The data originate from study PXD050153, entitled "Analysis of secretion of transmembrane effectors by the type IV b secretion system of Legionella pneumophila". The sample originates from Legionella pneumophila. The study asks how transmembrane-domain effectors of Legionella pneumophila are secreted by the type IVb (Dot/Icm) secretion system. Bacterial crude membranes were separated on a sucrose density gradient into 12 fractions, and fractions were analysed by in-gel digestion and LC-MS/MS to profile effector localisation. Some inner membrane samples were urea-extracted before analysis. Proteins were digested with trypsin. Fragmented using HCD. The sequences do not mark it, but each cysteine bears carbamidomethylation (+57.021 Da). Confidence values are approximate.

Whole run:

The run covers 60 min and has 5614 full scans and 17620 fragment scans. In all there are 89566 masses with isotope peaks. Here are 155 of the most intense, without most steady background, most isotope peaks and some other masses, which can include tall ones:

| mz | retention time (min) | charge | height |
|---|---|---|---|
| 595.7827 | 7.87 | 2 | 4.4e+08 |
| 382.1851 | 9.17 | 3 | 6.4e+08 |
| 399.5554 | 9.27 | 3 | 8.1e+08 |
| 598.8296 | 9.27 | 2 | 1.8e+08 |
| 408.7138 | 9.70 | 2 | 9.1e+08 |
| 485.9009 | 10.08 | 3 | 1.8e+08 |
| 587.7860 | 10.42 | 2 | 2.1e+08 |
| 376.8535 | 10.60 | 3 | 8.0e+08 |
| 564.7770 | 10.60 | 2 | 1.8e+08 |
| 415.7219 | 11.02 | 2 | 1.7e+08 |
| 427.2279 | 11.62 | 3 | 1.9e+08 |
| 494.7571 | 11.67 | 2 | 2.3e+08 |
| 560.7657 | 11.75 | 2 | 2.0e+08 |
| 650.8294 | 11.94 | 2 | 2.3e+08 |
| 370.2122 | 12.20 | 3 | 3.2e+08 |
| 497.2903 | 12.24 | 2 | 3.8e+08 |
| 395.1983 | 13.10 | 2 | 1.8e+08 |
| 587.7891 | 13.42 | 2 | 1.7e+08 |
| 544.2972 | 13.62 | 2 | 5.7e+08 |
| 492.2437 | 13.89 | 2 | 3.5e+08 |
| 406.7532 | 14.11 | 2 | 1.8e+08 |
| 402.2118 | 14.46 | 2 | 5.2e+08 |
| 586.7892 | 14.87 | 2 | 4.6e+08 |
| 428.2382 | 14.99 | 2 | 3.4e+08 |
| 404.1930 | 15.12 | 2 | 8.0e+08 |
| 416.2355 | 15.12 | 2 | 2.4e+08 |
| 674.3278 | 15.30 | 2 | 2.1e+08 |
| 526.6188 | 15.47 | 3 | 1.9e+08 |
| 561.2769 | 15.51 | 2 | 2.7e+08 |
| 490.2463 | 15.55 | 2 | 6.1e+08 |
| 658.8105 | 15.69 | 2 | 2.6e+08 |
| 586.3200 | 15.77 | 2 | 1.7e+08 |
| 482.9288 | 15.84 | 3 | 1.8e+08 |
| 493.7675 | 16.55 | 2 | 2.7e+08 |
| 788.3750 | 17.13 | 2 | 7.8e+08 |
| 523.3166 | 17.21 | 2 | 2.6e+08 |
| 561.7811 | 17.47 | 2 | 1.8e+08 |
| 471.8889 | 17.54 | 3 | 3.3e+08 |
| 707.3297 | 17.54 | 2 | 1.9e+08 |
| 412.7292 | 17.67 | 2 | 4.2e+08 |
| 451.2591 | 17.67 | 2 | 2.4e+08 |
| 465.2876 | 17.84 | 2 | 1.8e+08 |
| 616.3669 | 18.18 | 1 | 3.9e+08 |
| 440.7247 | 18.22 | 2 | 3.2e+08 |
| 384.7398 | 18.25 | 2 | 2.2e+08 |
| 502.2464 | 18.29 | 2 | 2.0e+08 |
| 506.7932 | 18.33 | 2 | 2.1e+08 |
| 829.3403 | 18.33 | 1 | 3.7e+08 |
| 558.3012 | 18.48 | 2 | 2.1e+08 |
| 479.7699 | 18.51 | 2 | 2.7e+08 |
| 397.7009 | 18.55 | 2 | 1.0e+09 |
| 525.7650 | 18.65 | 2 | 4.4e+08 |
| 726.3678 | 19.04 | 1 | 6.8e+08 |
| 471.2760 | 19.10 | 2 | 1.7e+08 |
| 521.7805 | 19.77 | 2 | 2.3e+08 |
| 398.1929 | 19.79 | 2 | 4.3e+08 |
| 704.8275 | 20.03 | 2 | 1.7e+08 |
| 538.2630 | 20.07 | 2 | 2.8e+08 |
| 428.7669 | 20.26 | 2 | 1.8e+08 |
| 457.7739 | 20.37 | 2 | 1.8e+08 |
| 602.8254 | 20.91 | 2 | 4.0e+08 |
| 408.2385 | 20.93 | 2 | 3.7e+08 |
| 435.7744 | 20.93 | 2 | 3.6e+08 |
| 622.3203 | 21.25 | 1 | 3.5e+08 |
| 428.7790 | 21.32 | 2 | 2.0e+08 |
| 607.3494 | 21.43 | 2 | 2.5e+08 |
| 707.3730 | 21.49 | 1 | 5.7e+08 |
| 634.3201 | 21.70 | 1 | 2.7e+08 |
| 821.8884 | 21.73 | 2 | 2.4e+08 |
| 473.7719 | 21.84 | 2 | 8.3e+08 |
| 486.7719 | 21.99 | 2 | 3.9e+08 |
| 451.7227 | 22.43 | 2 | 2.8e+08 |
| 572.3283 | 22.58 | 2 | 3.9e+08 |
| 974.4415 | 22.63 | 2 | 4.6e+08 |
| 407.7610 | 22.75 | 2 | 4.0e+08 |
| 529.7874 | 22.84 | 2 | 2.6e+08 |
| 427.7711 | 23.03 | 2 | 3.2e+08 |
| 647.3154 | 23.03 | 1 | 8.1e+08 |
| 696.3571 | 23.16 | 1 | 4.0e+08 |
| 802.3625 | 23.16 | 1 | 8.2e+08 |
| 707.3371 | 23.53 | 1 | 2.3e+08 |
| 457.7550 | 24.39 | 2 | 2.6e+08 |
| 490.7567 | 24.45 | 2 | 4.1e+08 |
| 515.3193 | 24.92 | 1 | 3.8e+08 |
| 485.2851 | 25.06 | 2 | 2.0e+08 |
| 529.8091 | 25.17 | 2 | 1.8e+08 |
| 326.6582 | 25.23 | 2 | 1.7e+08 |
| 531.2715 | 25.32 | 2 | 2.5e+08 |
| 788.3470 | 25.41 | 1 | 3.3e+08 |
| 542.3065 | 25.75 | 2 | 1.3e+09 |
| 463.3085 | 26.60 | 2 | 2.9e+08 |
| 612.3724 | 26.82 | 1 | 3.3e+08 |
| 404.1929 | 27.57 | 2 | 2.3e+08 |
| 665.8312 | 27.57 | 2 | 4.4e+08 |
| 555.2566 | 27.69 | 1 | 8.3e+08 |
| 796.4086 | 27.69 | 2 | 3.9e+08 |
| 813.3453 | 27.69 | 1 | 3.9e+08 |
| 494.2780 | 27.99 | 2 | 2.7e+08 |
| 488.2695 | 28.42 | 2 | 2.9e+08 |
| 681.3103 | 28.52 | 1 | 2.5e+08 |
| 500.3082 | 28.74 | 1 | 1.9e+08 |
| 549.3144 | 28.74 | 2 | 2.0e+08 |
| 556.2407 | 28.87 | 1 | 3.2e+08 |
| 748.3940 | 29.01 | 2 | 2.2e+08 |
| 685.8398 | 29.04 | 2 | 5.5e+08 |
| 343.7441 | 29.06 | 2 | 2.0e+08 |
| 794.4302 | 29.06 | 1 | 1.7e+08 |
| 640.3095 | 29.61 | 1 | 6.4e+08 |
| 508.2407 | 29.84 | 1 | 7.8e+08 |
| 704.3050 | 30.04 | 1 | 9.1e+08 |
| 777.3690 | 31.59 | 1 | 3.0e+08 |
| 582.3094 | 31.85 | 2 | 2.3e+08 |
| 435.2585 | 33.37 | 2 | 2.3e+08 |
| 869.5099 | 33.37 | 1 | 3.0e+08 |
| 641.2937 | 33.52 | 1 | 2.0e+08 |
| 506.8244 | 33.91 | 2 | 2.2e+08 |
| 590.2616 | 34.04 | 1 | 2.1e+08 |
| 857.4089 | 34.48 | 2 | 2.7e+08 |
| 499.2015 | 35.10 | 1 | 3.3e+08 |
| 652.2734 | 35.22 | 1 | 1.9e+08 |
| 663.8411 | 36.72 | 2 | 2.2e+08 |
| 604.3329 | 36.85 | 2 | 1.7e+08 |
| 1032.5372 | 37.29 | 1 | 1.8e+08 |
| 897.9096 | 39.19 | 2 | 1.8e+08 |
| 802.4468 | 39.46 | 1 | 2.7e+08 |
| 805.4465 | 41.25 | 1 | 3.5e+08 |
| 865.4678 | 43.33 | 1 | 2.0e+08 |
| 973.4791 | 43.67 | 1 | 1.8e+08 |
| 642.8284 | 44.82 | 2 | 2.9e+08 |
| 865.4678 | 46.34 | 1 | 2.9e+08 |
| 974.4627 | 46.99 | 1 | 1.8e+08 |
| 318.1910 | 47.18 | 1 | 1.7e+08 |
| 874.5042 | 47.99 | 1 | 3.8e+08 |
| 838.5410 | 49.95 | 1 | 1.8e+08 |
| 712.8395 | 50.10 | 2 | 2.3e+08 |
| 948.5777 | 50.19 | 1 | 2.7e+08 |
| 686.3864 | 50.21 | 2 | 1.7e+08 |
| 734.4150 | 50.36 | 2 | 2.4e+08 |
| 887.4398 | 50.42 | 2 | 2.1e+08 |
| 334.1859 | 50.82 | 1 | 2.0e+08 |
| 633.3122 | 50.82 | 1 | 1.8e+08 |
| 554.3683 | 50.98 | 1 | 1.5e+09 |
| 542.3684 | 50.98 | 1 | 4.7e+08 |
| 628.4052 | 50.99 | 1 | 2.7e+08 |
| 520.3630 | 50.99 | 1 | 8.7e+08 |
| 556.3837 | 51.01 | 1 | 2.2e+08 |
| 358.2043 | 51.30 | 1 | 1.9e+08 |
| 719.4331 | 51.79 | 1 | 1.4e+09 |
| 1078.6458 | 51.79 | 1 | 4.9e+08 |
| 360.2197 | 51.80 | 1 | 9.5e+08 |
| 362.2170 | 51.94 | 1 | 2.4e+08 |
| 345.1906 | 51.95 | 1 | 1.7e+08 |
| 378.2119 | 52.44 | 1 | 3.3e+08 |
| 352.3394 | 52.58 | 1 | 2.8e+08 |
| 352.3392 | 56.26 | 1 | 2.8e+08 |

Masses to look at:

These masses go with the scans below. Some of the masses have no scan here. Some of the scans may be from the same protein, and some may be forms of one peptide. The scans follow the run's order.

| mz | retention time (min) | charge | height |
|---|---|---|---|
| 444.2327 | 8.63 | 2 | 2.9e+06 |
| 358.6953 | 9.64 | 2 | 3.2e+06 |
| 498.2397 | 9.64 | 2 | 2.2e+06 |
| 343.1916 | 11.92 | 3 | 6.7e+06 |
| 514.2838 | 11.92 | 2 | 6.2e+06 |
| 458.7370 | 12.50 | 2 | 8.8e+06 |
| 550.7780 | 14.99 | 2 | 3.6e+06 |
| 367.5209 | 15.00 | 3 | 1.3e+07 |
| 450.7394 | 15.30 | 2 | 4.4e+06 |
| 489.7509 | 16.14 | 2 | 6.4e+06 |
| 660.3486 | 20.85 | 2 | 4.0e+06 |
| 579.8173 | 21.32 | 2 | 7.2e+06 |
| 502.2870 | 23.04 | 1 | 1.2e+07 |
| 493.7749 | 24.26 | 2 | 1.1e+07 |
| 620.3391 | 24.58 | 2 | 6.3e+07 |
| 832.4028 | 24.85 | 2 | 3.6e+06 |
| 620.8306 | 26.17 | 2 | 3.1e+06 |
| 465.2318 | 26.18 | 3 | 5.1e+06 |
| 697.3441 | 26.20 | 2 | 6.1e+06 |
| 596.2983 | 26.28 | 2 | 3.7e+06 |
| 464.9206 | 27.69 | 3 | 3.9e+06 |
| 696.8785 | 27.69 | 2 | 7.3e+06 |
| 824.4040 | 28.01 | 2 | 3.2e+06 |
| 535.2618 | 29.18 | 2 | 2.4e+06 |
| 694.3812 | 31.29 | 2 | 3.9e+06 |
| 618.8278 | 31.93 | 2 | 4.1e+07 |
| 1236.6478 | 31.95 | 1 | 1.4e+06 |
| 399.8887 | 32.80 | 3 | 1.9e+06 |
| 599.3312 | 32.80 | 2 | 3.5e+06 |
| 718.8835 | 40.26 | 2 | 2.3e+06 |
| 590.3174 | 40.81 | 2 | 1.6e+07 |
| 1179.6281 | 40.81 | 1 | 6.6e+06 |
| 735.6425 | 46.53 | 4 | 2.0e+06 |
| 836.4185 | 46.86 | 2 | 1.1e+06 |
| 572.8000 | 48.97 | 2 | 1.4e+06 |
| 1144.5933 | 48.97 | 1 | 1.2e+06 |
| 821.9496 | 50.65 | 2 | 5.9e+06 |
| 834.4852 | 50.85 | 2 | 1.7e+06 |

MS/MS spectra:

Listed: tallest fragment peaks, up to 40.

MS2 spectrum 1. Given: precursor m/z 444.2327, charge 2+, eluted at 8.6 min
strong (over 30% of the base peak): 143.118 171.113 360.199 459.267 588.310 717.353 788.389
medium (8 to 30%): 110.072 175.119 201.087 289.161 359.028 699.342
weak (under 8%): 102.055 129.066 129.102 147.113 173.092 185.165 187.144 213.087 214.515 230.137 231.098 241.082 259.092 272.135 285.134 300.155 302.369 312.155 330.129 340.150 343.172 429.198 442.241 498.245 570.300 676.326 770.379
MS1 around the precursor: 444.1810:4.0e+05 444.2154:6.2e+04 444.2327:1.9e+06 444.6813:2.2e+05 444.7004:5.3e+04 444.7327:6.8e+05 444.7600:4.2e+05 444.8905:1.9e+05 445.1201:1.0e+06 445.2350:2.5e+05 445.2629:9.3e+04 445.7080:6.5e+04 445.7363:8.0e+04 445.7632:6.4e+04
Putative peptide: VAEEVANR
P(correct): 0.99
Explained peaks:
102.06  imm E
143.12  a2
171.11  b2
173.09  AE-CO internal
175.12  y1
201.09  AE internal
230.14  y4++
231.10  EE-CO internal
241.08  EE-H2O internal
259.09  EE internal
272.14  y2-NH3
289.16  y2
300.16  b3
330.13  AEE internal
343.17  y3-NH3
360.20  y3
429.20  b4
442.24  y4-NH3
459.27  y4
570.30  y5-H2O
588.31  y5
699.34  y6-H2O
717.35  y6
770.38  y7-H2O
788.39  y7

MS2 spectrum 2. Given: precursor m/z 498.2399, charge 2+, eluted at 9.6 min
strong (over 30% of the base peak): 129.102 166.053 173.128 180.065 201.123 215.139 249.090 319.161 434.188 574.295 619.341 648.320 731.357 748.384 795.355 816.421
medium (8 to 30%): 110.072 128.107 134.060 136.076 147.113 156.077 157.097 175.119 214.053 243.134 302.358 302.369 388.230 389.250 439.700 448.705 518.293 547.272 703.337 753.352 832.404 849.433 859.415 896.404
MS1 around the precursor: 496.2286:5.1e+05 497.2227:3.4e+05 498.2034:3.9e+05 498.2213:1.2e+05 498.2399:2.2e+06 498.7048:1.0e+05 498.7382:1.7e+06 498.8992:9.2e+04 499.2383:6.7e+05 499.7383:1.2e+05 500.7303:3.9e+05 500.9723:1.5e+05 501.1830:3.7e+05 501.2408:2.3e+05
Putative peptide: VTM[Oxidation]TLN[Deamidated]GDK
P(correct): 0.99
Explained peaks:
129.10  y1-H2O
147.11  y1
173.13  a2
201.12  b2
319.16  y3
434.19  y4
439.70  y8-H2O++
448.71  y8++
547.27  y5
648.32  y6
731.36  y7-CH4SO
795.36  y7
832.40  y8-CH4SO
896.40  y8

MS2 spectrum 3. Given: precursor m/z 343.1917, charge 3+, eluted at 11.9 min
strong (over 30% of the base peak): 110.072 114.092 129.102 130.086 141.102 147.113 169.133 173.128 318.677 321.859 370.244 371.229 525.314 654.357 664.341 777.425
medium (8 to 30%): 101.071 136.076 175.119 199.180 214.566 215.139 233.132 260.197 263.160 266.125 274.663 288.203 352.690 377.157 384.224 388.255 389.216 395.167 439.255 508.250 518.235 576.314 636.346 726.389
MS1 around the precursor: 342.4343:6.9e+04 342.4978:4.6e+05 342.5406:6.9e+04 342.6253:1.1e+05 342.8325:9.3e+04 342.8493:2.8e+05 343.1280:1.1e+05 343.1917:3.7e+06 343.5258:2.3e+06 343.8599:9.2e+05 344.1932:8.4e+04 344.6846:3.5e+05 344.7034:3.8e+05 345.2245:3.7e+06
Putative peptide: M[Oxidation]LIEHQIK
P(correct): 0.99
Explained peaks:
101.07  imm Q
110.07  imm H
129.10  y1-H2O
130.09  y1-NH3
147.11  y1
233.13  a2
260.20  y2
263.16  y4++
266.13  HQ internal
318.68  y5-H2O++
321.86  precursor-CH4SO+++
370.24  y3-H2O
371.23  y3-NH3
377.16  EHQ-H2O internal
384.22  y6++
388.26  y3
395.17  EHQ internal
439.26  b4-CH4SO
508.25  IEHQ internal
525.31  y4
576.31  b5-CH4SO
636.35  y5-H2O
654.36  y5

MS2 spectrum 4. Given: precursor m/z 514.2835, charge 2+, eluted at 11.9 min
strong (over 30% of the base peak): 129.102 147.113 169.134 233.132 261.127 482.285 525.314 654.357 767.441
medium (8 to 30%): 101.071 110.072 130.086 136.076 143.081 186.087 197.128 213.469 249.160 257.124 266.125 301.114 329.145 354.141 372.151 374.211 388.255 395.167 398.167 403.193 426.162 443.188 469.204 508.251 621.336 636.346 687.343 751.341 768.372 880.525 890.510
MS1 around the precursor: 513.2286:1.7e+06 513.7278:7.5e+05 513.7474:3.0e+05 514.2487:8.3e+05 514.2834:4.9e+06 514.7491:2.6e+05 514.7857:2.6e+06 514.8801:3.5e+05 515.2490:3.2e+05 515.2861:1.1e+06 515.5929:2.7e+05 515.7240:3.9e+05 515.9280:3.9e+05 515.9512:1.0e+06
Same neutral mass as scan 3, in a different charge state and at about the same time. The peaks in common include that scan's y1, y3, y4 and y5.
Putative peptide: M[Oxidation]LIEHQIK
P(correct): 0.99
Explained peaks:
101.07  imm Q
110.07  imm H
129.10  y1-H2O
130.09  y1-NH3
147.11  y1
197.13  b2-CH4SO
233.13  a2
261.13  b2
266.13  HQ internal
374.21  b3
388.26  y3
395.17  EHQ internal
482.29  precursor-CH4SO++
508.25  IEHQ internal
525.31  y4
636.35  y5-H2O
654.36  y5
751.34  b6-NH3
767.44  y6
768.37  b6
880.53  y7

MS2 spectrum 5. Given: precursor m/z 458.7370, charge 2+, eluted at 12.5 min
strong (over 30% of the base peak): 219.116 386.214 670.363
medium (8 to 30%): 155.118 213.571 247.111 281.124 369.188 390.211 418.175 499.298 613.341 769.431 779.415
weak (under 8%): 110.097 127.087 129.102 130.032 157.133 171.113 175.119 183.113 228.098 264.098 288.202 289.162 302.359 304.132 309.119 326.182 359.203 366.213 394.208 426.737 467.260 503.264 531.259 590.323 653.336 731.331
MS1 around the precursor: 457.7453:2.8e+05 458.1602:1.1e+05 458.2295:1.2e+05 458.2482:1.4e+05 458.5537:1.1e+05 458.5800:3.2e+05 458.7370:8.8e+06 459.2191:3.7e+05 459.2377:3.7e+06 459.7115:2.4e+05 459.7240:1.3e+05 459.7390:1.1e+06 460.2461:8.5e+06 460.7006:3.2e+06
Putative peptide: M[Oxidation]VGNIPGGR
P(correct): 0.99
Explained peaks:
175.12  y1
183.11  b2-CH4SO
219.12  a2
247.11  b2
289.16  y3
304.13  b3
369.19  y4-NH3
386.21  y4
418.18  b4
426.74  precursor-CH4SO++
467.26  b5-CH4SO
499.30  y5
503.26  a5
531.26  b5
613.34  y6
653.34  y7-NH3
670.36  y7
769.43  y8

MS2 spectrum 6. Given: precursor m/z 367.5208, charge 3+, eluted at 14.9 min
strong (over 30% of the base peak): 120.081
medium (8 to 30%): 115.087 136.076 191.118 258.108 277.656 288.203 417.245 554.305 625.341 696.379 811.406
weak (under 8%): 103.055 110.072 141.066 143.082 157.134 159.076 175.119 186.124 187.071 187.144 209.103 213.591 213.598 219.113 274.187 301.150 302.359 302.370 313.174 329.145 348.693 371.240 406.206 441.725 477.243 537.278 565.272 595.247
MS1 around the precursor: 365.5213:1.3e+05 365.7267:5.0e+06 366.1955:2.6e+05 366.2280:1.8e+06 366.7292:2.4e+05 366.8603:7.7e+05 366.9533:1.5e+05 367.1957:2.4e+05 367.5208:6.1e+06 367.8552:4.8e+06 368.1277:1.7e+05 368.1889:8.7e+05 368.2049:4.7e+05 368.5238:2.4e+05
Putative peptide: FAADAAHELR
P(correct): 0.99
Explained peaks:
110.07  imm H
115.09  AA-CO internal
120.08  imm F
143.08  AA internal
159.08  AD-CO internal
175.12  y1
187.07  AD internal
191.12  a2
209.10  AH internal
219.11  b2
258.11  AAD internal
277.66  y4++
288.20  y2
313.17  y5++
329.15  AADA internal
348.69  y6++
406.21  y7++
417.25  y3
441.73  y8++
477.24  y9++
537.28  y4-NH3
554.31  y4
625.34  y5
696.38  y6
811.41  y7

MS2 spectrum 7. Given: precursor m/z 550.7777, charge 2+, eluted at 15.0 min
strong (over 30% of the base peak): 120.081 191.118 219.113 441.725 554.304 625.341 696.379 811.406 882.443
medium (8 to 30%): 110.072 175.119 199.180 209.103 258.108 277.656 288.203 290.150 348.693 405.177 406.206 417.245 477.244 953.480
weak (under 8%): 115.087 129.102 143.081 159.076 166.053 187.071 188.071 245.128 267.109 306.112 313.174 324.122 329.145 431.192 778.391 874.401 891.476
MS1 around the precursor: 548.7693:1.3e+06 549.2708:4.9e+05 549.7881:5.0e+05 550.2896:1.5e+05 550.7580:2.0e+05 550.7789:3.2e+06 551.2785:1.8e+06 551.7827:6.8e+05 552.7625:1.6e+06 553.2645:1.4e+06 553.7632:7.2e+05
Same neutral mass as scan 6, in a different charge state and at about the same time. The peaks in common include scan 6's y5, y5++, y6, y6++, y7, y7++, y8++ and y9++.
Putative peptide: FAADAAHELR
P(correct): 0.99
Explained peaks:
110.07  imm H
115.09  AA-CO internal
120.08  imm F
143.08  AA internal
159.08  AD-CO internal
175.12  y1
187.07  AD internal
191.12  a2
209.10  AH internal
219.11  b2
258.11  AAD internal
267.11  HE internal
288.20  y2
290.15  b3
313.17  y5++
329.15  AADA internal
348.69  y6++
405.18  b4
406.21  y7++
417.25  y3
441.73  y8++
477.24  y9++
554.30  y4
625.34  y5
696.38  y6
811.41  y7
882.44  y8
953.48  y9

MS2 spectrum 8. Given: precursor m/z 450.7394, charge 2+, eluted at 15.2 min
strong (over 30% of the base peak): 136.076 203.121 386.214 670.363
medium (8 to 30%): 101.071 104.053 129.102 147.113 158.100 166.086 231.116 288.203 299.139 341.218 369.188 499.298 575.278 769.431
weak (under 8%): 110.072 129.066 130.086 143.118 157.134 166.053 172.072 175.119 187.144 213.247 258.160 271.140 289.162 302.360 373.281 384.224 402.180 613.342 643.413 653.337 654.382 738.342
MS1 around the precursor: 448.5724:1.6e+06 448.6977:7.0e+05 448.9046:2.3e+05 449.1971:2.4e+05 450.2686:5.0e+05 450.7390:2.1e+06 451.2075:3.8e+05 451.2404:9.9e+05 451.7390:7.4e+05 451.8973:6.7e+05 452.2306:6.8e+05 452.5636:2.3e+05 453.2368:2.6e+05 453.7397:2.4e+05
Compared with scan 5, this peptide measures about 16.00 Da lighter. The peaks in common include that scan's y1, y3, y4, y5, y6, y7 and y8. Moved by the same mass: that scan's b2 to 231.12, b4 to 402.18.
Putative peptide: MVGNIPGGR
P(correct): 0.99
Explained peaks:
104.05  imm M
172.07  GN internal
175.12  y1
203.12  a2
231.12  b2
271.14  VGN internal
289.16  y3
369.19  y4-NH3
384.22  VGNI internal
386.21  y4
402.18  b4
499.30  y5
613.34  y6
653.34  y7-NH3
670.36  y7
769.43  y8

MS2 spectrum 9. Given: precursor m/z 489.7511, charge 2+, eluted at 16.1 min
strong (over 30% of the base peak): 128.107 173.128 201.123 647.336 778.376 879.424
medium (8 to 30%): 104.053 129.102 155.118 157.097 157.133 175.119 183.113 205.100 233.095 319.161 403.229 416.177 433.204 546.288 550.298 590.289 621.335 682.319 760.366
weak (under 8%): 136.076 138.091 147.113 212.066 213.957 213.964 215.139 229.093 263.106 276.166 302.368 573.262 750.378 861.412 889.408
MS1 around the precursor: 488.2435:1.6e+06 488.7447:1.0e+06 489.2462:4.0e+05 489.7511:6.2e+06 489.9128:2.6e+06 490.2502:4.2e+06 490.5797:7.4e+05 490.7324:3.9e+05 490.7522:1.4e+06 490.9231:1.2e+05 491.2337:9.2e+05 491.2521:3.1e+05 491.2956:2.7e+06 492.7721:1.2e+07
Against scan 2, the neutral mass is about 16.98 Da lighter. Recurring here: that scan's b2, y1 and y3. Shifted by that mass: that scan's y7 to 778.38, y8 to 879.42.
Putative peptide: VTMTLNGDK
P(correct): 0.99
Explained peaks:
104.05  imm M
129.10  y1-H2O
147.11  y1
173.13  a2
183.11  b2-H2O
201.12  b2
205.10  TM-CO internal
215.14  TL internal
233.10  TM internal
319.16  y3
416.18  y4-NH3
647.34  y6
760.37  y7-H2O
778.38  y7
861.41  y8-H2O
879.42  y8

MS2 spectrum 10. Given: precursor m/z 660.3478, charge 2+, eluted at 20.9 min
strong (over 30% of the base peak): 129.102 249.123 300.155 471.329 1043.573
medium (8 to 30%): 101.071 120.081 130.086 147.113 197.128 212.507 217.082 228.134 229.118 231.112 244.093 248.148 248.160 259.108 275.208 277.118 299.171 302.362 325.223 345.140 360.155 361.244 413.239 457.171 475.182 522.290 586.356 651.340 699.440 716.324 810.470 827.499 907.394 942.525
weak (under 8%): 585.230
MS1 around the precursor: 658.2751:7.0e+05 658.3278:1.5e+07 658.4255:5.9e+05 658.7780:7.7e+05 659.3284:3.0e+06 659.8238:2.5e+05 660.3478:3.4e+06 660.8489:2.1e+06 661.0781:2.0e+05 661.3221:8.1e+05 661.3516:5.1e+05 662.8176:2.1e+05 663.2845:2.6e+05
Putative peptide: EFTDQLDPVKK
P(correct): 0.99
Explained peaks:
101.07  imm Q
120.08  imm F
129.10  y1-H2O
130.09  y1-NH3
147.11  y1
197.13  PV internal
217.08  TD internal
229.12  LD internal
244.09  DQ internal
249.12  a2
259.11  b2-H2O
275.21  y2
277.12  b2
325.22  PVK internal
345.14  TDQ internal
360.16  b3-H2O
471.33  y4
475.18  b4-H2O
522.29  y9++
586.36  y5
651.34  precursor-H2O++
699.44  y6
716.32  b6-H2O
810.47  y7-NH3
827.50  y7
942.53  y8
1043.57  y9

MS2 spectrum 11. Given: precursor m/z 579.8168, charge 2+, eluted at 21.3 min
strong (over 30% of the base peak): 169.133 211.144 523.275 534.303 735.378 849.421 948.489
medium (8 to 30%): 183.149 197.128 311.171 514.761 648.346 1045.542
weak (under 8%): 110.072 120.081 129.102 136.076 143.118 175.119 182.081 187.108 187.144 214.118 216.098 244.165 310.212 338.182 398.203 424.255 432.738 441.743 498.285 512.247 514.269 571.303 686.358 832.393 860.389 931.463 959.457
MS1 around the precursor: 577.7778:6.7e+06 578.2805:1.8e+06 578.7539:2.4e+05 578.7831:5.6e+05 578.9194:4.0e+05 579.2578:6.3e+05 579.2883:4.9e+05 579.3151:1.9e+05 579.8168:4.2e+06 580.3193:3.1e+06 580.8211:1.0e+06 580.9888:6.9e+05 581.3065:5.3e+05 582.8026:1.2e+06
Putative peptide: LPVNSNPVRY
P(correct): 0.99
Explained peaks:
136.08  imm Y
169.13  PV-CO internal
182.08  y1
183.15  a2
197.13  PV internal
211.14  b2
214.12  VN internal
310.21  b3
311.17  PVN internal
338.18  y2
398.20  PVNS internal
424.26  b4
512.25  PVNSN internal
514.27  y9-H2O++
514.76  y9-NH3++
523.28  y9++
534.30  y4
571.30  precursor-NH3++
648.35  y5
735.38  y6
832.39  y7-NH3
849.42  y7
931.46  y8-NH3
948.49  y8
1045.54  y9

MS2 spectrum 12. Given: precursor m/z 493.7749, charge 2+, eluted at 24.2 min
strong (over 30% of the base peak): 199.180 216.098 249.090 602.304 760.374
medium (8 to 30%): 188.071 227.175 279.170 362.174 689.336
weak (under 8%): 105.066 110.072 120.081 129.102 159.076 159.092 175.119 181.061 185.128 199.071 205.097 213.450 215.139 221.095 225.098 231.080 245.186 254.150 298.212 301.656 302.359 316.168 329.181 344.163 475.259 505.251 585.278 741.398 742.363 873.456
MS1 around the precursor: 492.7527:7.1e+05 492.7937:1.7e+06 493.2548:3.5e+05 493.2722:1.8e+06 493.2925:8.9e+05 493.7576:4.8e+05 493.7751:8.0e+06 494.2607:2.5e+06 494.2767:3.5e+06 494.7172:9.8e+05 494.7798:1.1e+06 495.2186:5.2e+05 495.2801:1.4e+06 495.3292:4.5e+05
Putative peptide: LIASPGSWR
P(correct): 0.99
Explained peaks:
159.08  AS internal
159.09  imm W
175.12  y1
185.13  IA internal
199.18  a2
227.18  b2
298.21  b3
301.66  y5++
505.25  y4
585.28  y5-NH3
602.30  y5
689.34  y6
742.36  y7-H2O
760.37  y7
873.46  y8

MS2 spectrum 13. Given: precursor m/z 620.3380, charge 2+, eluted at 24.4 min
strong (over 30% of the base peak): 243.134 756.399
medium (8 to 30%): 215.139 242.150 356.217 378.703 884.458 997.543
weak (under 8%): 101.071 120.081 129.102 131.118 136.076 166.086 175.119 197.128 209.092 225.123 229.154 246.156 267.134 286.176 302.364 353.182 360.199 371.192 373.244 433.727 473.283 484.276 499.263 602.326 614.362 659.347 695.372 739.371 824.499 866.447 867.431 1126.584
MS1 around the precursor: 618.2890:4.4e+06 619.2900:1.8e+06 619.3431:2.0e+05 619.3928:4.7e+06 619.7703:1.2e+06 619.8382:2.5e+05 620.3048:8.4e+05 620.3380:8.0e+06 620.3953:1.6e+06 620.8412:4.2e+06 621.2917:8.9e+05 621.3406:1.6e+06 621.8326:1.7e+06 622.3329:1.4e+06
Putative peptide: IELQPGELNAR
P(correct): 0.99
Explained peaks:
101.07  imm Q
175.12  y1
215.14  a2
225.12  b2-H2O
242.15  LQ internal
243.13  b2
246.16  y2
353.18  ELQ-H2O internal
356.22  b3
360.20  y3
371.19  ELQ internal
378.70  y7++
433.73  y8-H2O++
473.28  y4
484.28  b4
602.33  y5
659.35  y6
739.37  y7-NH3
756.40  y7
866.45  y8-H2O
867.43  y8-NH3
884.46  y8
997.54  y9
1126.58  y10

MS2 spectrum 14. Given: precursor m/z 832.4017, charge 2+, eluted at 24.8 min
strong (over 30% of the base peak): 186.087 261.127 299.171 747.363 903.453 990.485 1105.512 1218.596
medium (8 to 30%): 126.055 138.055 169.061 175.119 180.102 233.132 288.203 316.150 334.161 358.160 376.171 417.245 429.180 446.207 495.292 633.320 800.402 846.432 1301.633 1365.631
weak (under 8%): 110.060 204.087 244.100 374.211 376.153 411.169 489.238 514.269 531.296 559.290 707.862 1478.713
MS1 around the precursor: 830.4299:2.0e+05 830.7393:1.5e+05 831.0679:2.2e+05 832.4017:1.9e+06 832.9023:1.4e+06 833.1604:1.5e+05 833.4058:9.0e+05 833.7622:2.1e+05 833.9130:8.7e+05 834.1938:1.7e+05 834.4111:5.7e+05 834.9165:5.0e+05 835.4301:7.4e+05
Putative peptide: GQLM[Oxidation]IDSGVNSEEIR
P(correct): 0.99
Explained peaks:
169.06  b2-NH3
175.12  y1
186.09  b2
233.13  LM[Oxidation]-CO internal
261.13  LM[Oxidation] internal
288.20  y2
299.17  b3
316.15  IDS internal
374.21  LM[Oxidation]I internal
376.15  M[Oxidation]ID internal
417.25  y3
429.18  b4-NH3
446.21  b4
489.24  LM[Oxidation]ID internal
495.29  b5-CH4SO
531.30  a5
559.29  b5
633.32  y5
747.36  y6
800.40  precursor-CH4SO++
846.43  y7
903.45  y8
990.49  y9
1105.51  y10
1218.60  y11
1301.63  y12-CH4SO
1365.63  y12
1478.71  y13

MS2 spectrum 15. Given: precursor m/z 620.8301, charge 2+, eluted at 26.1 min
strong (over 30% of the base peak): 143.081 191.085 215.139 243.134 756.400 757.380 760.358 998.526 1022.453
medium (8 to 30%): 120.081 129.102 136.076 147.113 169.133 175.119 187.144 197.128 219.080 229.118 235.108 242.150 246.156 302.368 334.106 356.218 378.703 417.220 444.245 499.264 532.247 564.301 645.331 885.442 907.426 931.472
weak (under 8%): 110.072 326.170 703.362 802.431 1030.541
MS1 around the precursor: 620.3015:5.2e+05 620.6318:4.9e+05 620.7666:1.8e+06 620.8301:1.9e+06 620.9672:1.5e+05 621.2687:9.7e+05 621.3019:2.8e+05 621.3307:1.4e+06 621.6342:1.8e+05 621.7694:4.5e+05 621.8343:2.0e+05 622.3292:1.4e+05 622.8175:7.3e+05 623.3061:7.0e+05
Relative to scan 13, the neutral mass is about 0.98 Da heavier. The peaks in common include that scan's b2, b3, y1, y2, y7 and y7++. Moved by the same mass: scan 13's y8 to 885.44, y9 to 998.53.
Putative peptide: IELQ[Deamidated]PGELNAR
P(correct): 0.95
Explained peaks:
175.12  y1
215.14  a2
243.13  b2
246.16  y2
356.22  b3
378.70  y7++
564.30  b5-H2O
756.40  y7
885.44  y8
998.53  y9

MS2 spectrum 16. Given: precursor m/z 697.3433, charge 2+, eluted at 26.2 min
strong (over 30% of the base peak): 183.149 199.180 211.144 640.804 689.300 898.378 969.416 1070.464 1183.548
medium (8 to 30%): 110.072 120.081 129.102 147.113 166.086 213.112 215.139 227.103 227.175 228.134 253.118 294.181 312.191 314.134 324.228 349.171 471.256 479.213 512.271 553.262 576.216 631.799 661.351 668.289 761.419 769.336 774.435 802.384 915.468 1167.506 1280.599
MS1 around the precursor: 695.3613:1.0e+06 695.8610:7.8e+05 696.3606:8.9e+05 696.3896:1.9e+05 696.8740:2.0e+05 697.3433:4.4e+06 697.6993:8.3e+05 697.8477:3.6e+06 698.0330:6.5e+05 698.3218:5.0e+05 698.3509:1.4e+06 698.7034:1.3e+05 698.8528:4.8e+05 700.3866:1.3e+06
Putative peptide: IPLTAETDGFSDK
P(correct): 0.99
Explained peaks:
120.08  imm F
129.10  y1-H2O
147.11  y1
183.15  a2
211.14  b2
215.14  LT internal
294.18  PLT-H2O internal
312.19  PLT internal
324.23  b3
349.17  y3
479.21  y4-NH3
512.27  PLTAE internal
553.26  y5
631.80  y12-H2O++
640.80  y12++
668.29  y6
769.34  y7
898.38  y8
969.42  y9
1070.46  y10
1183.55  y11
1280.60  y12

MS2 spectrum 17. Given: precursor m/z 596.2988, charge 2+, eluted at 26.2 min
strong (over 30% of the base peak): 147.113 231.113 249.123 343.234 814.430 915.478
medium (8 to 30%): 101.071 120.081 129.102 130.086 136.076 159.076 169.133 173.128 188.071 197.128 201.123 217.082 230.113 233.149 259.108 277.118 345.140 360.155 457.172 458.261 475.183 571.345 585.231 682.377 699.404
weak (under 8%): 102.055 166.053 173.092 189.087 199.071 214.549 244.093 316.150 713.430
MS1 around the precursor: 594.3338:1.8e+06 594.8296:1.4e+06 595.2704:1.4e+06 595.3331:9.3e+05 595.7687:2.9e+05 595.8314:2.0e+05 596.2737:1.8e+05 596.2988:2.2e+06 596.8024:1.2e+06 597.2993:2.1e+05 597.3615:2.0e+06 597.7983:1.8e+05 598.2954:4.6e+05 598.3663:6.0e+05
Relative to scan 10, this peptide measures about 128.10 Da lighter. Recurring here: scan 10's b2 and y1. Shifted by that mass: that scan's y4 to 343.23 (y3 here), y5 to 458.26 (y4 here), y6 to 571.35 (y5 here), y7 to 699.40 (y6 here), y8 to 814.43 (y7 here).
Putative peptide: EFTDQLDPVK
P(correct): 0.99
Explained peaks:
101.07  imm Q
102.06  a1
120.08  imm F
129.10  y1-H2O
130.09  y1-NH3
147.11  y1
169.13  PV-CO internal
189.09  TD-CO internal
197.13  PV internal
199.07  TD-H2O internal
217.08  TD internal
244.09  DQ internal
249.12  a2
259.11  b2-H2O
277.12  b2
343.23  y3
345.14  TDQ internal
360.16  b3-H2O
458.26  y4
475.18  b4-H2O
571.35  y5
682.38  y6-NH3
699.40  y6
814.43  y7
915.48  y8

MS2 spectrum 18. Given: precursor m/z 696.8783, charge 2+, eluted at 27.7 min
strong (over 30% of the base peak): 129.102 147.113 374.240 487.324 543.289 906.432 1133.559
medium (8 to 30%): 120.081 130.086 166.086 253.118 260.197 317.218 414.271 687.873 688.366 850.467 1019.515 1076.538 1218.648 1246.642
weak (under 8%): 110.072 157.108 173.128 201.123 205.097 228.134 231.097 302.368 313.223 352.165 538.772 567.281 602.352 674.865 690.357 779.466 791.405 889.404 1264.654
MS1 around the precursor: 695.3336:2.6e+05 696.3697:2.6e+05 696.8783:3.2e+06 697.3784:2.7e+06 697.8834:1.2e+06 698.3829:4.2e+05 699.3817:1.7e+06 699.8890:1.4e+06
Putative peptide: RVTADFTDIGGLK
P(correct): 0.99
Explained peaks:
120.08  imm F
129.10  y1-H2O
130.09  y1-NH3
147.11  y1
173.13  VT-CO internal
201.12  VT internal
228.13  IGG internal
260.20  y2
317.22  y3
374.24  y4
487.32  y5
538.77  b10++
543.29  b5
567.28  b11++
602.35  y6
687.87  precursor-H2O++
688.37  precursor-NH3++
690.36  b6
791.41  b7
850.47  y8
889.40  b8-NH3
906.43  b8
1019.52  b9
1076.54  b10
1133.56  b11
1218.65  y12-H2O
1246.64  b12

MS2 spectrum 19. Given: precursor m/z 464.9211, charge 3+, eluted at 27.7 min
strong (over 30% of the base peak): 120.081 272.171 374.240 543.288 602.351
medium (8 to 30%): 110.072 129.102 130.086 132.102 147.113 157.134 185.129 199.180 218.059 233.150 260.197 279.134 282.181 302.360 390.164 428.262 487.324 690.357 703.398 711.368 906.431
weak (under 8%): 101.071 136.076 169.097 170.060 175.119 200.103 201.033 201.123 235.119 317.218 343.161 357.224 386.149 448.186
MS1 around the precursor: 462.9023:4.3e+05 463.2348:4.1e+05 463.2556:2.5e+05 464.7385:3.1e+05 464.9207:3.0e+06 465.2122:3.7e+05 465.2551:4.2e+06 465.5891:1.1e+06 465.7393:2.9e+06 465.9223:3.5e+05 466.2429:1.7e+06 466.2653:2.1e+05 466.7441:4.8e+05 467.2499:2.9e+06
Same neutral mass as scan 18, at another charge and at about the same time. The peaks in common include scan 18's b6, b8, y1, y2, y3, y4, y5 and y6.
Putative peptide: RVTADFTDIGGLK
P(correct): 0.99
Explained peaks:
120.08  b2-NH3++
129.10  y1-H2O
130.09  y1-NH3
147.11  y1
201.12  VT internal
260.20  y2
317.22  y3
343.16  DIGG internal
357.22  b3
374.24  y4
428.26  b4
487.32  y5
543.29  b5
602.35  y6
690.36  b6
703.40  y7
906.43  b8

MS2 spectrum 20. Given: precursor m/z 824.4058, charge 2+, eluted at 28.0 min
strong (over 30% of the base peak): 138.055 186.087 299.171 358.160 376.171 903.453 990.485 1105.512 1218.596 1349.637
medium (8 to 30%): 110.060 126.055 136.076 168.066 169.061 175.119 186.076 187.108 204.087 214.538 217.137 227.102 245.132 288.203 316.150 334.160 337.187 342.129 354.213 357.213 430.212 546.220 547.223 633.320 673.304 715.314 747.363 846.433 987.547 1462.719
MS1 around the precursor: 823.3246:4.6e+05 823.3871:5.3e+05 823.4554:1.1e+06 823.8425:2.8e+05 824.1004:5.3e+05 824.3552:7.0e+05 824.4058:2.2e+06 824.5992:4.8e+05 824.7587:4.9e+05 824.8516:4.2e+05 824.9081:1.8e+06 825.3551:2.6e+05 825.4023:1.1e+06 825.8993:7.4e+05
Relative to scan 14, the neutral mass is about 15.99 Da lighter. Shared peaks include that scan's y2, y5, y6, y7, y8, y9, y10 and y11. Moved by the same mass: that scan's b4 to 430.21, y12 to 1349.64, y13 to 1462.72.
Putative peptide: GQLMIDSGVNSEEIR
P(correct): 0.99
Explained peaks:
169.06  b2-NH3
175.12  y1
186.09  b2
217.14  LM-CO internal
245.13  LM internal
288.20  y2
299.17  b3
316.15  IDS internal
430.21  b4
633.32  y5
747.36  y6
846.43  y7
903.45  y8
990.49  y9
1105.51  y10
1218.60  y11
1349.64  y12
1462.72  y13

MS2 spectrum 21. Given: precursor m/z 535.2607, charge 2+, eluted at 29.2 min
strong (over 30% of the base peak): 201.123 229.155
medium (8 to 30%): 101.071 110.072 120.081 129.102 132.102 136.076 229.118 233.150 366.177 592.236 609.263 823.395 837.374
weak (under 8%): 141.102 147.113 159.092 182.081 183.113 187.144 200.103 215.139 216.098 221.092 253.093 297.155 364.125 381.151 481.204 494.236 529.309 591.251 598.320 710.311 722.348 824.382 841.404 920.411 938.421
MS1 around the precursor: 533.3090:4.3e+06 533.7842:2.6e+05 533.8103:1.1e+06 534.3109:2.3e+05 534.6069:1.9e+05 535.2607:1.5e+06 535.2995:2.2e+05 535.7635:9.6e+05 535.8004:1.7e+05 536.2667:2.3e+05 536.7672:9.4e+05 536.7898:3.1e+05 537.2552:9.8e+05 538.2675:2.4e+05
Putative peptide: DIQDHLDTL
P(correct): 0.99
Explained peaks:
101.07  imm Q
110.07  imm H
132.10  y1
201.12  a2
215.14  y2-H2O
229.12  b2
233.15  y2
253.09  DH internal
366.18  DHL internal
381.15  QDH internal
481.20  DHLD internal
494.24  IQDH internal
591.25  b5-H2O
592.24  b5-NH3
598.32  y5
609.26  b5
722.35  b6
823.40  y7-H2O
824.38  y7-NH3
837.37  b7
841.40  y7
920.41  b8-H2O
938.42  b8

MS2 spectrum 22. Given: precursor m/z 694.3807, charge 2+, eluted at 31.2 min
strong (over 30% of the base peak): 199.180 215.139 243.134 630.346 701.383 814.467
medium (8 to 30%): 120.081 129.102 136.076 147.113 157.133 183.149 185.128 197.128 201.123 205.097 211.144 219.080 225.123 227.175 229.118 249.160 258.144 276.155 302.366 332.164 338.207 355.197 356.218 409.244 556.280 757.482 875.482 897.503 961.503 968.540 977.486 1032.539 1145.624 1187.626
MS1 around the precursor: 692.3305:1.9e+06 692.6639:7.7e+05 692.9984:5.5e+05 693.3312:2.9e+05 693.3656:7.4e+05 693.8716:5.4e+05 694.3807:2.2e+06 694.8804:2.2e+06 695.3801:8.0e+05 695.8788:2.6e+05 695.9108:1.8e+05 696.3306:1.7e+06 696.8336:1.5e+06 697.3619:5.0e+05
Putative peptide: EILAM[Oxidation]LAPSAVEK
P(correct): 0.99
Explained peaks:
129.10  y1-H2O
147.11  y1
157.13  LA-CO internal
185.13  LA internal
199.18  IL-CO internal
201.12  VE-CO internal
215.14  a2
219.08  AM[Oxidation] internal
225.12  b2-H2O
227.18  IL internal
229.12  VE internal
243.13  b2
258.14  y2-H2O
276.16  y2
332.16  LAM[Oxidation] internal
338.21  b3-H2O
355.20  PSAV internal
356.22  b3
409.24  b4-H2O
556.28  b5-H2O
630.35  y6
701.38  y7
814.47  y8
897.50  y9-CH4SO
961.50  y9
968.54  y10-CH4SO
1032.54  y10
1145.62  y11

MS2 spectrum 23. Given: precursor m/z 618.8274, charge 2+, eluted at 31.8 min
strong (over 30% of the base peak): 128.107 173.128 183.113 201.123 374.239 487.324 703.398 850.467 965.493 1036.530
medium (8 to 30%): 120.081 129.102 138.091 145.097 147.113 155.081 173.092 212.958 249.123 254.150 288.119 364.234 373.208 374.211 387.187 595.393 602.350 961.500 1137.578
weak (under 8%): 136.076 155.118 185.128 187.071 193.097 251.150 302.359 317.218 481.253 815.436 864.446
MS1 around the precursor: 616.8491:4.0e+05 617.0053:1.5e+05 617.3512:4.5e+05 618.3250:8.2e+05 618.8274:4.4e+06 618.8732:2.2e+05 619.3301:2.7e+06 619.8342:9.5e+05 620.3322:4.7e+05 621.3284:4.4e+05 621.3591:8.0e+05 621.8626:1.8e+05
Relative to scan 19, the neutral mass is about 156.10 Da lighter. Recurring here: scan 19's y1, y3, y4, y5, y6 and y7. Shifted by that mass: that scan's b3 to 201.12 (b2 here), b5 to 387.19 (b4 here).
Putative peptide: VTADFTDIGGLK
P(correct): 0.99
Explained peaks:
120.08  imm F
129.10  y1-H2O
145.10  TA-CO internal
147.11  y1
155.08  TA-H2O internal
173.09  TA internal
173.13  a2
183.11  b2-H2O
187.07  AD internal
201.12  b2
249.12  FT internal
254.15  b3-H2O
288.12  TAD internal
317.22  y3
374.24  y4
387.19  b4
487.32  y5
602.35  y6
703.40  y7
850.47  y8
965.49  y9
1036.53  y10
1137.58  y11

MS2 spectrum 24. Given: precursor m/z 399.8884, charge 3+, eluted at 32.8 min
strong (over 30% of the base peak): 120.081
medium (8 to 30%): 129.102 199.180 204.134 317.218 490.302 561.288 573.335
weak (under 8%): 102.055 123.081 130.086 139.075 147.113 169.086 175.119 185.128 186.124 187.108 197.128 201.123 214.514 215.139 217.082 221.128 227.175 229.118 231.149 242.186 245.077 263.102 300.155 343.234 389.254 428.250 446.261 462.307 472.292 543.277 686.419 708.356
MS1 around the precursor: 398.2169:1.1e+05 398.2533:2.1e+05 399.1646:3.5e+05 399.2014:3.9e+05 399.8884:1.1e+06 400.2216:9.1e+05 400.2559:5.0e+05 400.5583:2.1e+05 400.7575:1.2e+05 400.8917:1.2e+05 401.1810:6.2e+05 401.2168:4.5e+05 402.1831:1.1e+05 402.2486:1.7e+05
Putative peptide: KLTFFDEIGK
P(correct): 0.99
Explained peaks:
102.06  imm E
120.08  imm F
129.10  y1-H2O
130.09  y1-NH3
147.11  y1
186.12  y2-H2O
187.11  y2-NH3
197.13  LT-H2O internal
204.13  y2
215.14  LT internal
217.08  DE-CO internal
242.19  b2
245.08  DE internal
263.10  FD internal
300.16  EIG internal
317.22  y3
343.23  b3
428.25  y4-H2O
446.26  y4
462.31  a4
472.29  b4-H2O
490.30  b4
543.28  y5-H2O
561.29  y5
708.36  y6

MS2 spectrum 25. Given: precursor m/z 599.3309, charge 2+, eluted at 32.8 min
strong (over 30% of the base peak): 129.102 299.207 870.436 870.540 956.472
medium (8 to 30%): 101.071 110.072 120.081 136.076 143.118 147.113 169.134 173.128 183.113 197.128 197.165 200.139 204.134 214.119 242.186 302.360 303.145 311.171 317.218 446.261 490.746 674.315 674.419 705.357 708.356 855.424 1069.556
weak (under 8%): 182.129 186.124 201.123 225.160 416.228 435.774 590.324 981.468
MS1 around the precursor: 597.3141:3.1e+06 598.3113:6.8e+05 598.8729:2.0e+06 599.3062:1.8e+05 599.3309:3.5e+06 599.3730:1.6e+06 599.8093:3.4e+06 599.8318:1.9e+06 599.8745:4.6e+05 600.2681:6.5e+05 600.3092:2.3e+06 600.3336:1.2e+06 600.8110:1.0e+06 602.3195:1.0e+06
Same neutral mass as scan 24, at another charge and at about the same time. Shared peaks include scan 24's b2, y1, y2, y3, y4 and y6.
Putative peptide: KLTFFDEIGK
P(correct): 0.99
Explained peaks:
120.08  imm F
129.10  y1-H2O
147.11  y1
186.12  y2-H2O
204.13  y2
225.16  b2-NH3
242.19  b2
299.21  y3-H2O
317.22  y3
446.26  y4
590.32  precursor-H2O++
708.36  y6
855.42  y7
956.47  y8
1069.56  y9

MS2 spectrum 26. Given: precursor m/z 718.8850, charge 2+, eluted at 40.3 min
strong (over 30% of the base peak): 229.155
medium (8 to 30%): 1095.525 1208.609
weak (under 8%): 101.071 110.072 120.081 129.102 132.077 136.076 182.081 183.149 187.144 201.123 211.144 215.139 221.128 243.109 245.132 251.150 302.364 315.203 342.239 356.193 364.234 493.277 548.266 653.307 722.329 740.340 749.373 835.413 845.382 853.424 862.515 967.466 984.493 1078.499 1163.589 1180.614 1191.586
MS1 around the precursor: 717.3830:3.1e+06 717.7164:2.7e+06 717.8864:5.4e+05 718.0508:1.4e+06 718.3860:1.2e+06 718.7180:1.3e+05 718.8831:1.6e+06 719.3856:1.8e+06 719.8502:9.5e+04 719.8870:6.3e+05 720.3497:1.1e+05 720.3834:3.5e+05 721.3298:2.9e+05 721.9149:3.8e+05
Putative peptide: IHLECSLNQLPL
P(correct): 0.99
Explained peaks:
101.07  imm Q
110.07  imm H
201.12  SL internal
211.14  y2-H2O
229.16  y2
243.11  NQ internal
251.15  b2
342.24  y3
356.19  LNQ internal
364.23  b3
493.28  b4
548.27  b9++
653.31  b5
722.33  b6-H2O
740.34  b6
835.41  b7-H2O
853.42  b7
967.47  b8
1078.50  b9-NH3
1095.53  b9
1180.61  a10
1191.59  b10-NH3
1208.61  b10

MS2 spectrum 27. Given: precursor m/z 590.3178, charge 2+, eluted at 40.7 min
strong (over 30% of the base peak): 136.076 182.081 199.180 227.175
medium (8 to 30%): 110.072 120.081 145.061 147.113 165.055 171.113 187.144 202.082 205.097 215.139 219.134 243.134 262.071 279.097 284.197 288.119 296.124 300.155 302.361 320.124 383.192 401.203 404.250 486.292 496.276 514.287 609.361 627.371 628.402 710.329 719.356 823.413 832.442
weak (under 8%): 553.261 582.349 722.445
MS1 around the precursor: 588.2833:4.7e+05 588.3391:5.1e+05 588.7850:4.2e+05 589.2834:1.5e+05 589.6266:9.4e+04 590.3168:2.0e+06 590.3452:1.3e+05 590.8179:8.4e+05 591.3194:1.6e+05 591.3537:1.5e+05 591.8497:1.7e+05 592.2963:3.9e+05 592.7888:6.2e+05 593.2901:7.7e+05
Putative peptide: ILTEGLLGSNY
P(correct): 0.99
Explained peaks:
136.08  imm Y
145.06  GS internal
171.11  GL internal
182.08  y1
187.14  LT-CO internal
199.18  a2
202.08  SN internal
215.14  LT internal
227.18  b2
279.10  y2-NH3
284.20  GLL internal
288.12  TEG internal
296.12  y2
300.16  EGL internal
401.20  LTEG internal
486.29  a5
496.28  b5-H2O
514.29  b5
553.26  y5
609.36  b6-H2O
627.37  b6
722.45  b7-H2O

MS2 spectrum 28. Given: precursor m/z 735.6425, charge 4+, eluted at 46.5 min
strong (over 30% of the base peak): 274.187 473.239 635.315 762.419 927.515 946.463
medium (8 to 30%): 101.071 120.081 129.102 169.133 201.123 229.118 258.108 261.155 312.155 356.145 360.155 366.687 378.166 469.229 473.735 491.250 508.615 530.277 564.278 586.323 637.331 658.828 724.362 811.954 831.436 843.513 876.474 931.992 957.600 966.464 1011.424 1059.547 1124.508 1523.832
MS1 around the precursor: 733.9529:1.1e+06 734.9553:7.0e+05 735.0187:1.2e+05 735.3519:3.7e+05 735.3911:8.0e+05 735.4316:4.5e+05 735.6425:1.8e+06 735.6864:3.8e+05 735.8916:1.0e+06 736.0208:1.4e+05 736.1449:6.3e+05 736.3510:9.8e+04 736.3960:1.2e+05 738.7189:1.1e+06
Putative peptide: APSHLEPVDLQEVPEEIKPVIDELNK picked at isotope +1
P(correct): 0.90
Explained peaks:
101.07  imm Q
129.10  y1-H2O
201.12  DL-CO internal
229.12  DL internal
258.11  QE internal
261.16  y2
312.16  PVD internal
356.15  PEE internal
366.69  b7++
469.23  PEEI internal
473.74  b9++
508.62  y13+++
530.28  b10++
564.28  PSHLE internal
635.32  b6
658.83  b12++
762.42  y13++
811.95  y14++
831.44  b8
876.47  y15++
927.52  y8
931.99  y16-NH3++
946.46  b9
1059.55  b10
1523.83  y13

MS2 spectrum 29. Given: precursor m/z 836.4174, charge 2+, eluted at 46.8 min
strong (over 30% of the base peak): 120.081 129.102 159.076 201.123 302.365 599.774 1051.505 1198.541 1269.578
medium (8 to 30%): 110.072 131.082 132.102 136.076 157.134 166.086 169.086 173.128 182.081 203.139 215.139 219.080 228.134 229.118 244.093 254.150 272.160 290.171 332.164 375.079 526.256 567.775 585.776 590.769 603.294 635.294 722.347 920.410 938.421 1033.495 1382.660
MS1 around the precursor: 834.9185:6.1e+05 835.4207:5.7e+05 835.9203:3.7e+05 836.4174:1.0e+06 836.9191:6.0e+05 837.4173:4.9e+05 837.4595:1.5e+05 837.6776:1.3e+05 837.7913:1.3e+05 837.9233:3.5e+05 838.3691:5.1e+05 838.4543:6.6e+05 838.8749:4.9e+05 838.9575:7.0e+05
Relative to scan 21, the neutral mass is about 602.31 Da heavier. The peaks in common include that scan's b2, b6, b8 and y1.
Putative peptide: DIQDHLDTLM[Oxidation]AISAL
P(correct): 0.99
Explained peaks:
110.07  imm H
131.08  SA-CO internal
132.10  y1
159.08  SA internal
201.12  a2
203.14  y2
215.14  TL internal
219.08  M[Oxidation]A internal
229.12  b2
244.09  QD internal
272.16  y3-H2O
290.17  y3
332.16  LM[Oxidation]A internal
526.26  b9++
590.77  b10-H2O++
599.77  b10++
635.29  b11++
722.35  b6
920.41  b8-H2O
938.42  b8
1033.50  b9-H2O
1051.51  b9
1198.54  b10
1269.58  b11
1382.66  b12

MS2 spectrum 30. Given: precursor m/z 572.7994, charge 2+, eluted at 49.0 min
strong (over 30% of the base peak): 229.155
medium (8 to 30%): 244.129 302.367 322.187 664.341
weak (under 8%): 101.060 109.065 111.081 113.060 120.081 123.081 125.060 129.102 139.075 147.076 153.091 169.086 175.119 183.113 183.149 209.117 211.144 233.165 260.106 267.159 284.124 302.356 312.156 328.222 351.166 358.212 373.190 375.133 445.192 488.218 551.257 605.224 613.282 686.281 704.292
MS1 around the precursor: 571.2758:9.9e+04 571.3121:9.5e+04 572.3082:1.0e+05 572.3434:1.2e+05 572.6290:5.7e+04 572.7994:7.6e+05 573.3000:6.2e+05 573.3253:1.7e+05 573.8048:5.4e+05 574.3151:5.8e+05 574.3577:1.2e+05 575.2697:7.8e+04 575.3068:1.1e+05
Putative peptide: DTLDCVIVPL
P(correct): 0.99
Explained peaks:
211.14  y2-H2O
229.16  y2
260.11  CV internal
312.16  b3-H2O
328.22  y3
373.19  CVI internal
375.13  DCV internal
445.19  b4
488.22  LDCV internal
605.22  b5
686.28  b6-H2O
704.29  b6

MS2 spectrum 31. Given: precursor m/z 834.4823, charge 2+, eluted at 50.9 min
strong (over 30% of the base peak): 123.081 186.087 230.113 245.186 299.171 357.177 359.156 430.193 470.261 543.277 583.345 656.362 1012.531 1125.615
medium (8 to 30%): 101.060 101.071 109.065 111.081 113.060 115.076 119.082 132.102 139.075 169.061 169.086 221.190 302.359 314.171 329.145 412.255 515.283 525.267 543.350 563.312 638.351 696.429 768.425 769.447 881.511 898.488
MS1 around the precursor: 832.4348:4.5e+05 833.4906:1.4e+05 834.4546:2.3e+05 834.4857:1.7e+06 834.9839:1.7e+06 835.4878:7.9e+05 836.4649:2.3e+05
Putative peptide: TQEAIILENLIGQLL
P(correct): 0.99
Explained peaks:
101.07  imm Q
132.10  y1
186.09  GQ internal
230.11  b2
245.19  y2
299.17  IGQ internal
314.17  EAI internal
329.15  QEA internal
357.18  LEN internal
359.16  b3
412.26  y4-H2O
430.19  b4
470.26  ILEN internal
515.28  a5
525.27  b5-H2O
543.28  b5
543.35  y5
638.35  b6-H2O
656.36  b6
769.45  b7
881.51  y8-H2O
898.49  b8
1012.53  b9
1125.62  b10

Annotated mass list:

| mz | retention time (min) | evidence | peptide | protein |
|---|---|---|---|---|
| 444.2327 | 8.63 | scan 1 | VAEEVANR | qseC |
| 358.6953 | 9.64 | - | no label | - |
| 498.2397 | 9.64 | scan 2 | VTM[Oxidation]TLN[Deamidated]GDK | Toluene tolerance protein Ttg2C (Q5ZX89) |
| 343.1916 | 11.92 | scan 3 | M[Oxidation]LIEHQIK | Class I SAM-dependent methyltransferase (A0AAN5PEX7) |
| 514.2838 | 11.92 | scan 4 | M[Oxidation]LIEHQIK | Class I SAM-dependent methyltransferase (A0AAN5PEX7) |
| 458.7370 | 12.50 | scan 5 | M[Oxidation]VGNIPGGR | rpsN |
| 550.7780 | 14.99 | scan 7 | FAADAAHELR | qseC |
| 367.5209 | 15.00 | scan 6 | FAADAAHELR | qseC |
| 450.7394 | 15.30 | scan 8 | MVGNIPGGR | rpsN |
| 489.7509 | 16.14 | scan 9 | VTMTLNGDK | Toluene tolerance protein Ttg2C (Q5ZX89) |
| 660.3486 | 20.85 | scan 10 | EFTDQLDPVKK | Class I SAM-dependent methyltransferase (A0AAN5PEX7) |
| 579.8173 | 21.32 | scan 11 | LPVNSNPVRY | rpsN |
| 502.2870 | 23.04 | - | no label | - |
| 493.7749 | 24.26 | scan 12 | LIASPGSWR | dotN |
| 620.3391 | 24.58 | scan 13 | IELQPGELNAR | Toluene tolerance protein Ttg2C (Q5ZX89) |
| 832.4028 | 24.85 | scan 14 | GQLM[Oxidation]IDSGVNSEEIR | dotN |
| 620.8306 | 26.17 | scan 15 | IELQ[Deamidated]PGELNAR | Toluene tolerance protein Ttg2C (Q5ZX89) |
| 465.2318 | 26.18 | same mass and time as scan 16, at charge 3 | IPLTAETDGFSDK | qseC |
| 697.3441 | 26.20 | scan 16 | IPLTAETDGFSDK | qseC |
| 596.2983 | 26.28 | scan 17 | EFTDQLDPVK | Class I SAM-dependent methyltransferase (A0AAN5PEX7) |
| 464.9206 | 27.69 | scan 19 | RVTADFTDIGGLK | Toluene tolerance protein Ttg2C (Q5ZX89) |
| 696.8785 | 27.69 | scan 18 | RVTADFTDIGGLK | Toluene tolerance protein Ttg2C (Q5ZX89) |
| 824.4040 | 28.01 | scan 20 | GQLMIDSGVNSEEIR | dotN |
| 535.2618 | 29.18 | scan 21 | DIQDHLDTL | qseC |
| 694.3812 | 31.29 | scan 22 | EILAM[Oxidation]LAPSAVEK | qseC |
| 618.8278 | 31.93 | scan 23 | VTADFTDIGGLK | Toluene tolerance protein Ttg2C (Q5ZX89) |
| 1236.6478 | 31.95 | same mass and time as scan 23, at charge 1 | VTADFTDIGGLK | Toluene tolerance protein Ttg2C (Q5ZX89) |
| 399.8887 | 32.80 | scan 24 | KLTFFDEIGK | Class I SAM-dependent methyltransferase (A0AAN5PEX7) |
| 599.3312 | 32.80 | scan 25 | KLTFFDEIGK | Class I SAM-dependent methyltransferase (A0AAN5PEX7) |
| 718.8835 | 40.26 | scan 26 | IHLECSLNQLPL | Class I SAM-dependent methyltransferase (A0AAN5PEX7) |
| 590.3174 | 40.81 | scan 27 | ILTEGLLGSNY | Toluene tolerance protein Ttg2C (Q5ZX89) |
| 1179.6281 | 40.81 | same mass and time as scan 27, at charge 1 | ILTEGLLGSNY | Toluene tolerance protein Ttg2C (Q5ZX89) |
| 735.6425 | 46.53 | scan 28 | APSHLEPVDLQEVPEEIKPVIDELNK picked at isotope +1 | qseC |
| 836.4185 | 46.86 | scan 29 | DIQDHLDTLM[Oxidation]AISAL | qseC |
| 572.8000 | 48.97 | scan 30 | DTLDCVIVPL | Class I SAM-dependent methyltransferase (A0AAN5PEX7) |
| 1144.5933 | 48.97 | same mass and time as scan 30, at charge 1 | DTLDCVIVPL | Class I SAM-dependent methyltransferase (A0AAN5PEX7) |
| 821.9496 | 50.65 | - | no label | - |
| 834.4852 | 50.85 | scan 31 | TQEAIILENLIGQLL | Toluene tolerance protein Ttg2C (Q5ZX89) |

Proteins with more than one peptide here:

- Scans 1, 6, 7, 16, 21, 22, 28 and 29: 7 peptides of histidine kinase (qseC, A0A129BKN8). These scans cover residues 35-49, 120-132, 202-235, 250-259 and 329-341 of its 471 residues.
- Scans 2, 9, 13, 15, 18, 19, 23, 27 and 31: 6 peptides of Toluene tolerance protein Ttg2C (lpg0843, Q5ZX89). These scans cover residues 42-54, 72-91, 102-112 and 139-153 of its 158 residues.
- Scans 3, 4, 10, 17, 24, 25, 26 and 30: 6 peptides of Class I SAM-dependent methyltransferase (JBJ86_03265, A0AAN5PEX7). These scans cover residues 1-8, 28-38, 77-88, 91-100 and 192-201 of its 247 residues.
- Scans 5, 8 and 11: 2 peptides of Small ribosomal subunit protein uS14 (rpsN, Q5ZYN0). These scans cover residues 50-59 and 88-96 of its 100 residues.
- Scans 12, 14 and 20: 2 peptides of Type 4 apparatus protein DotN (dotN, Q5ZYB7). These scans cover residues 18-26 and 167-181 of its 214 residues.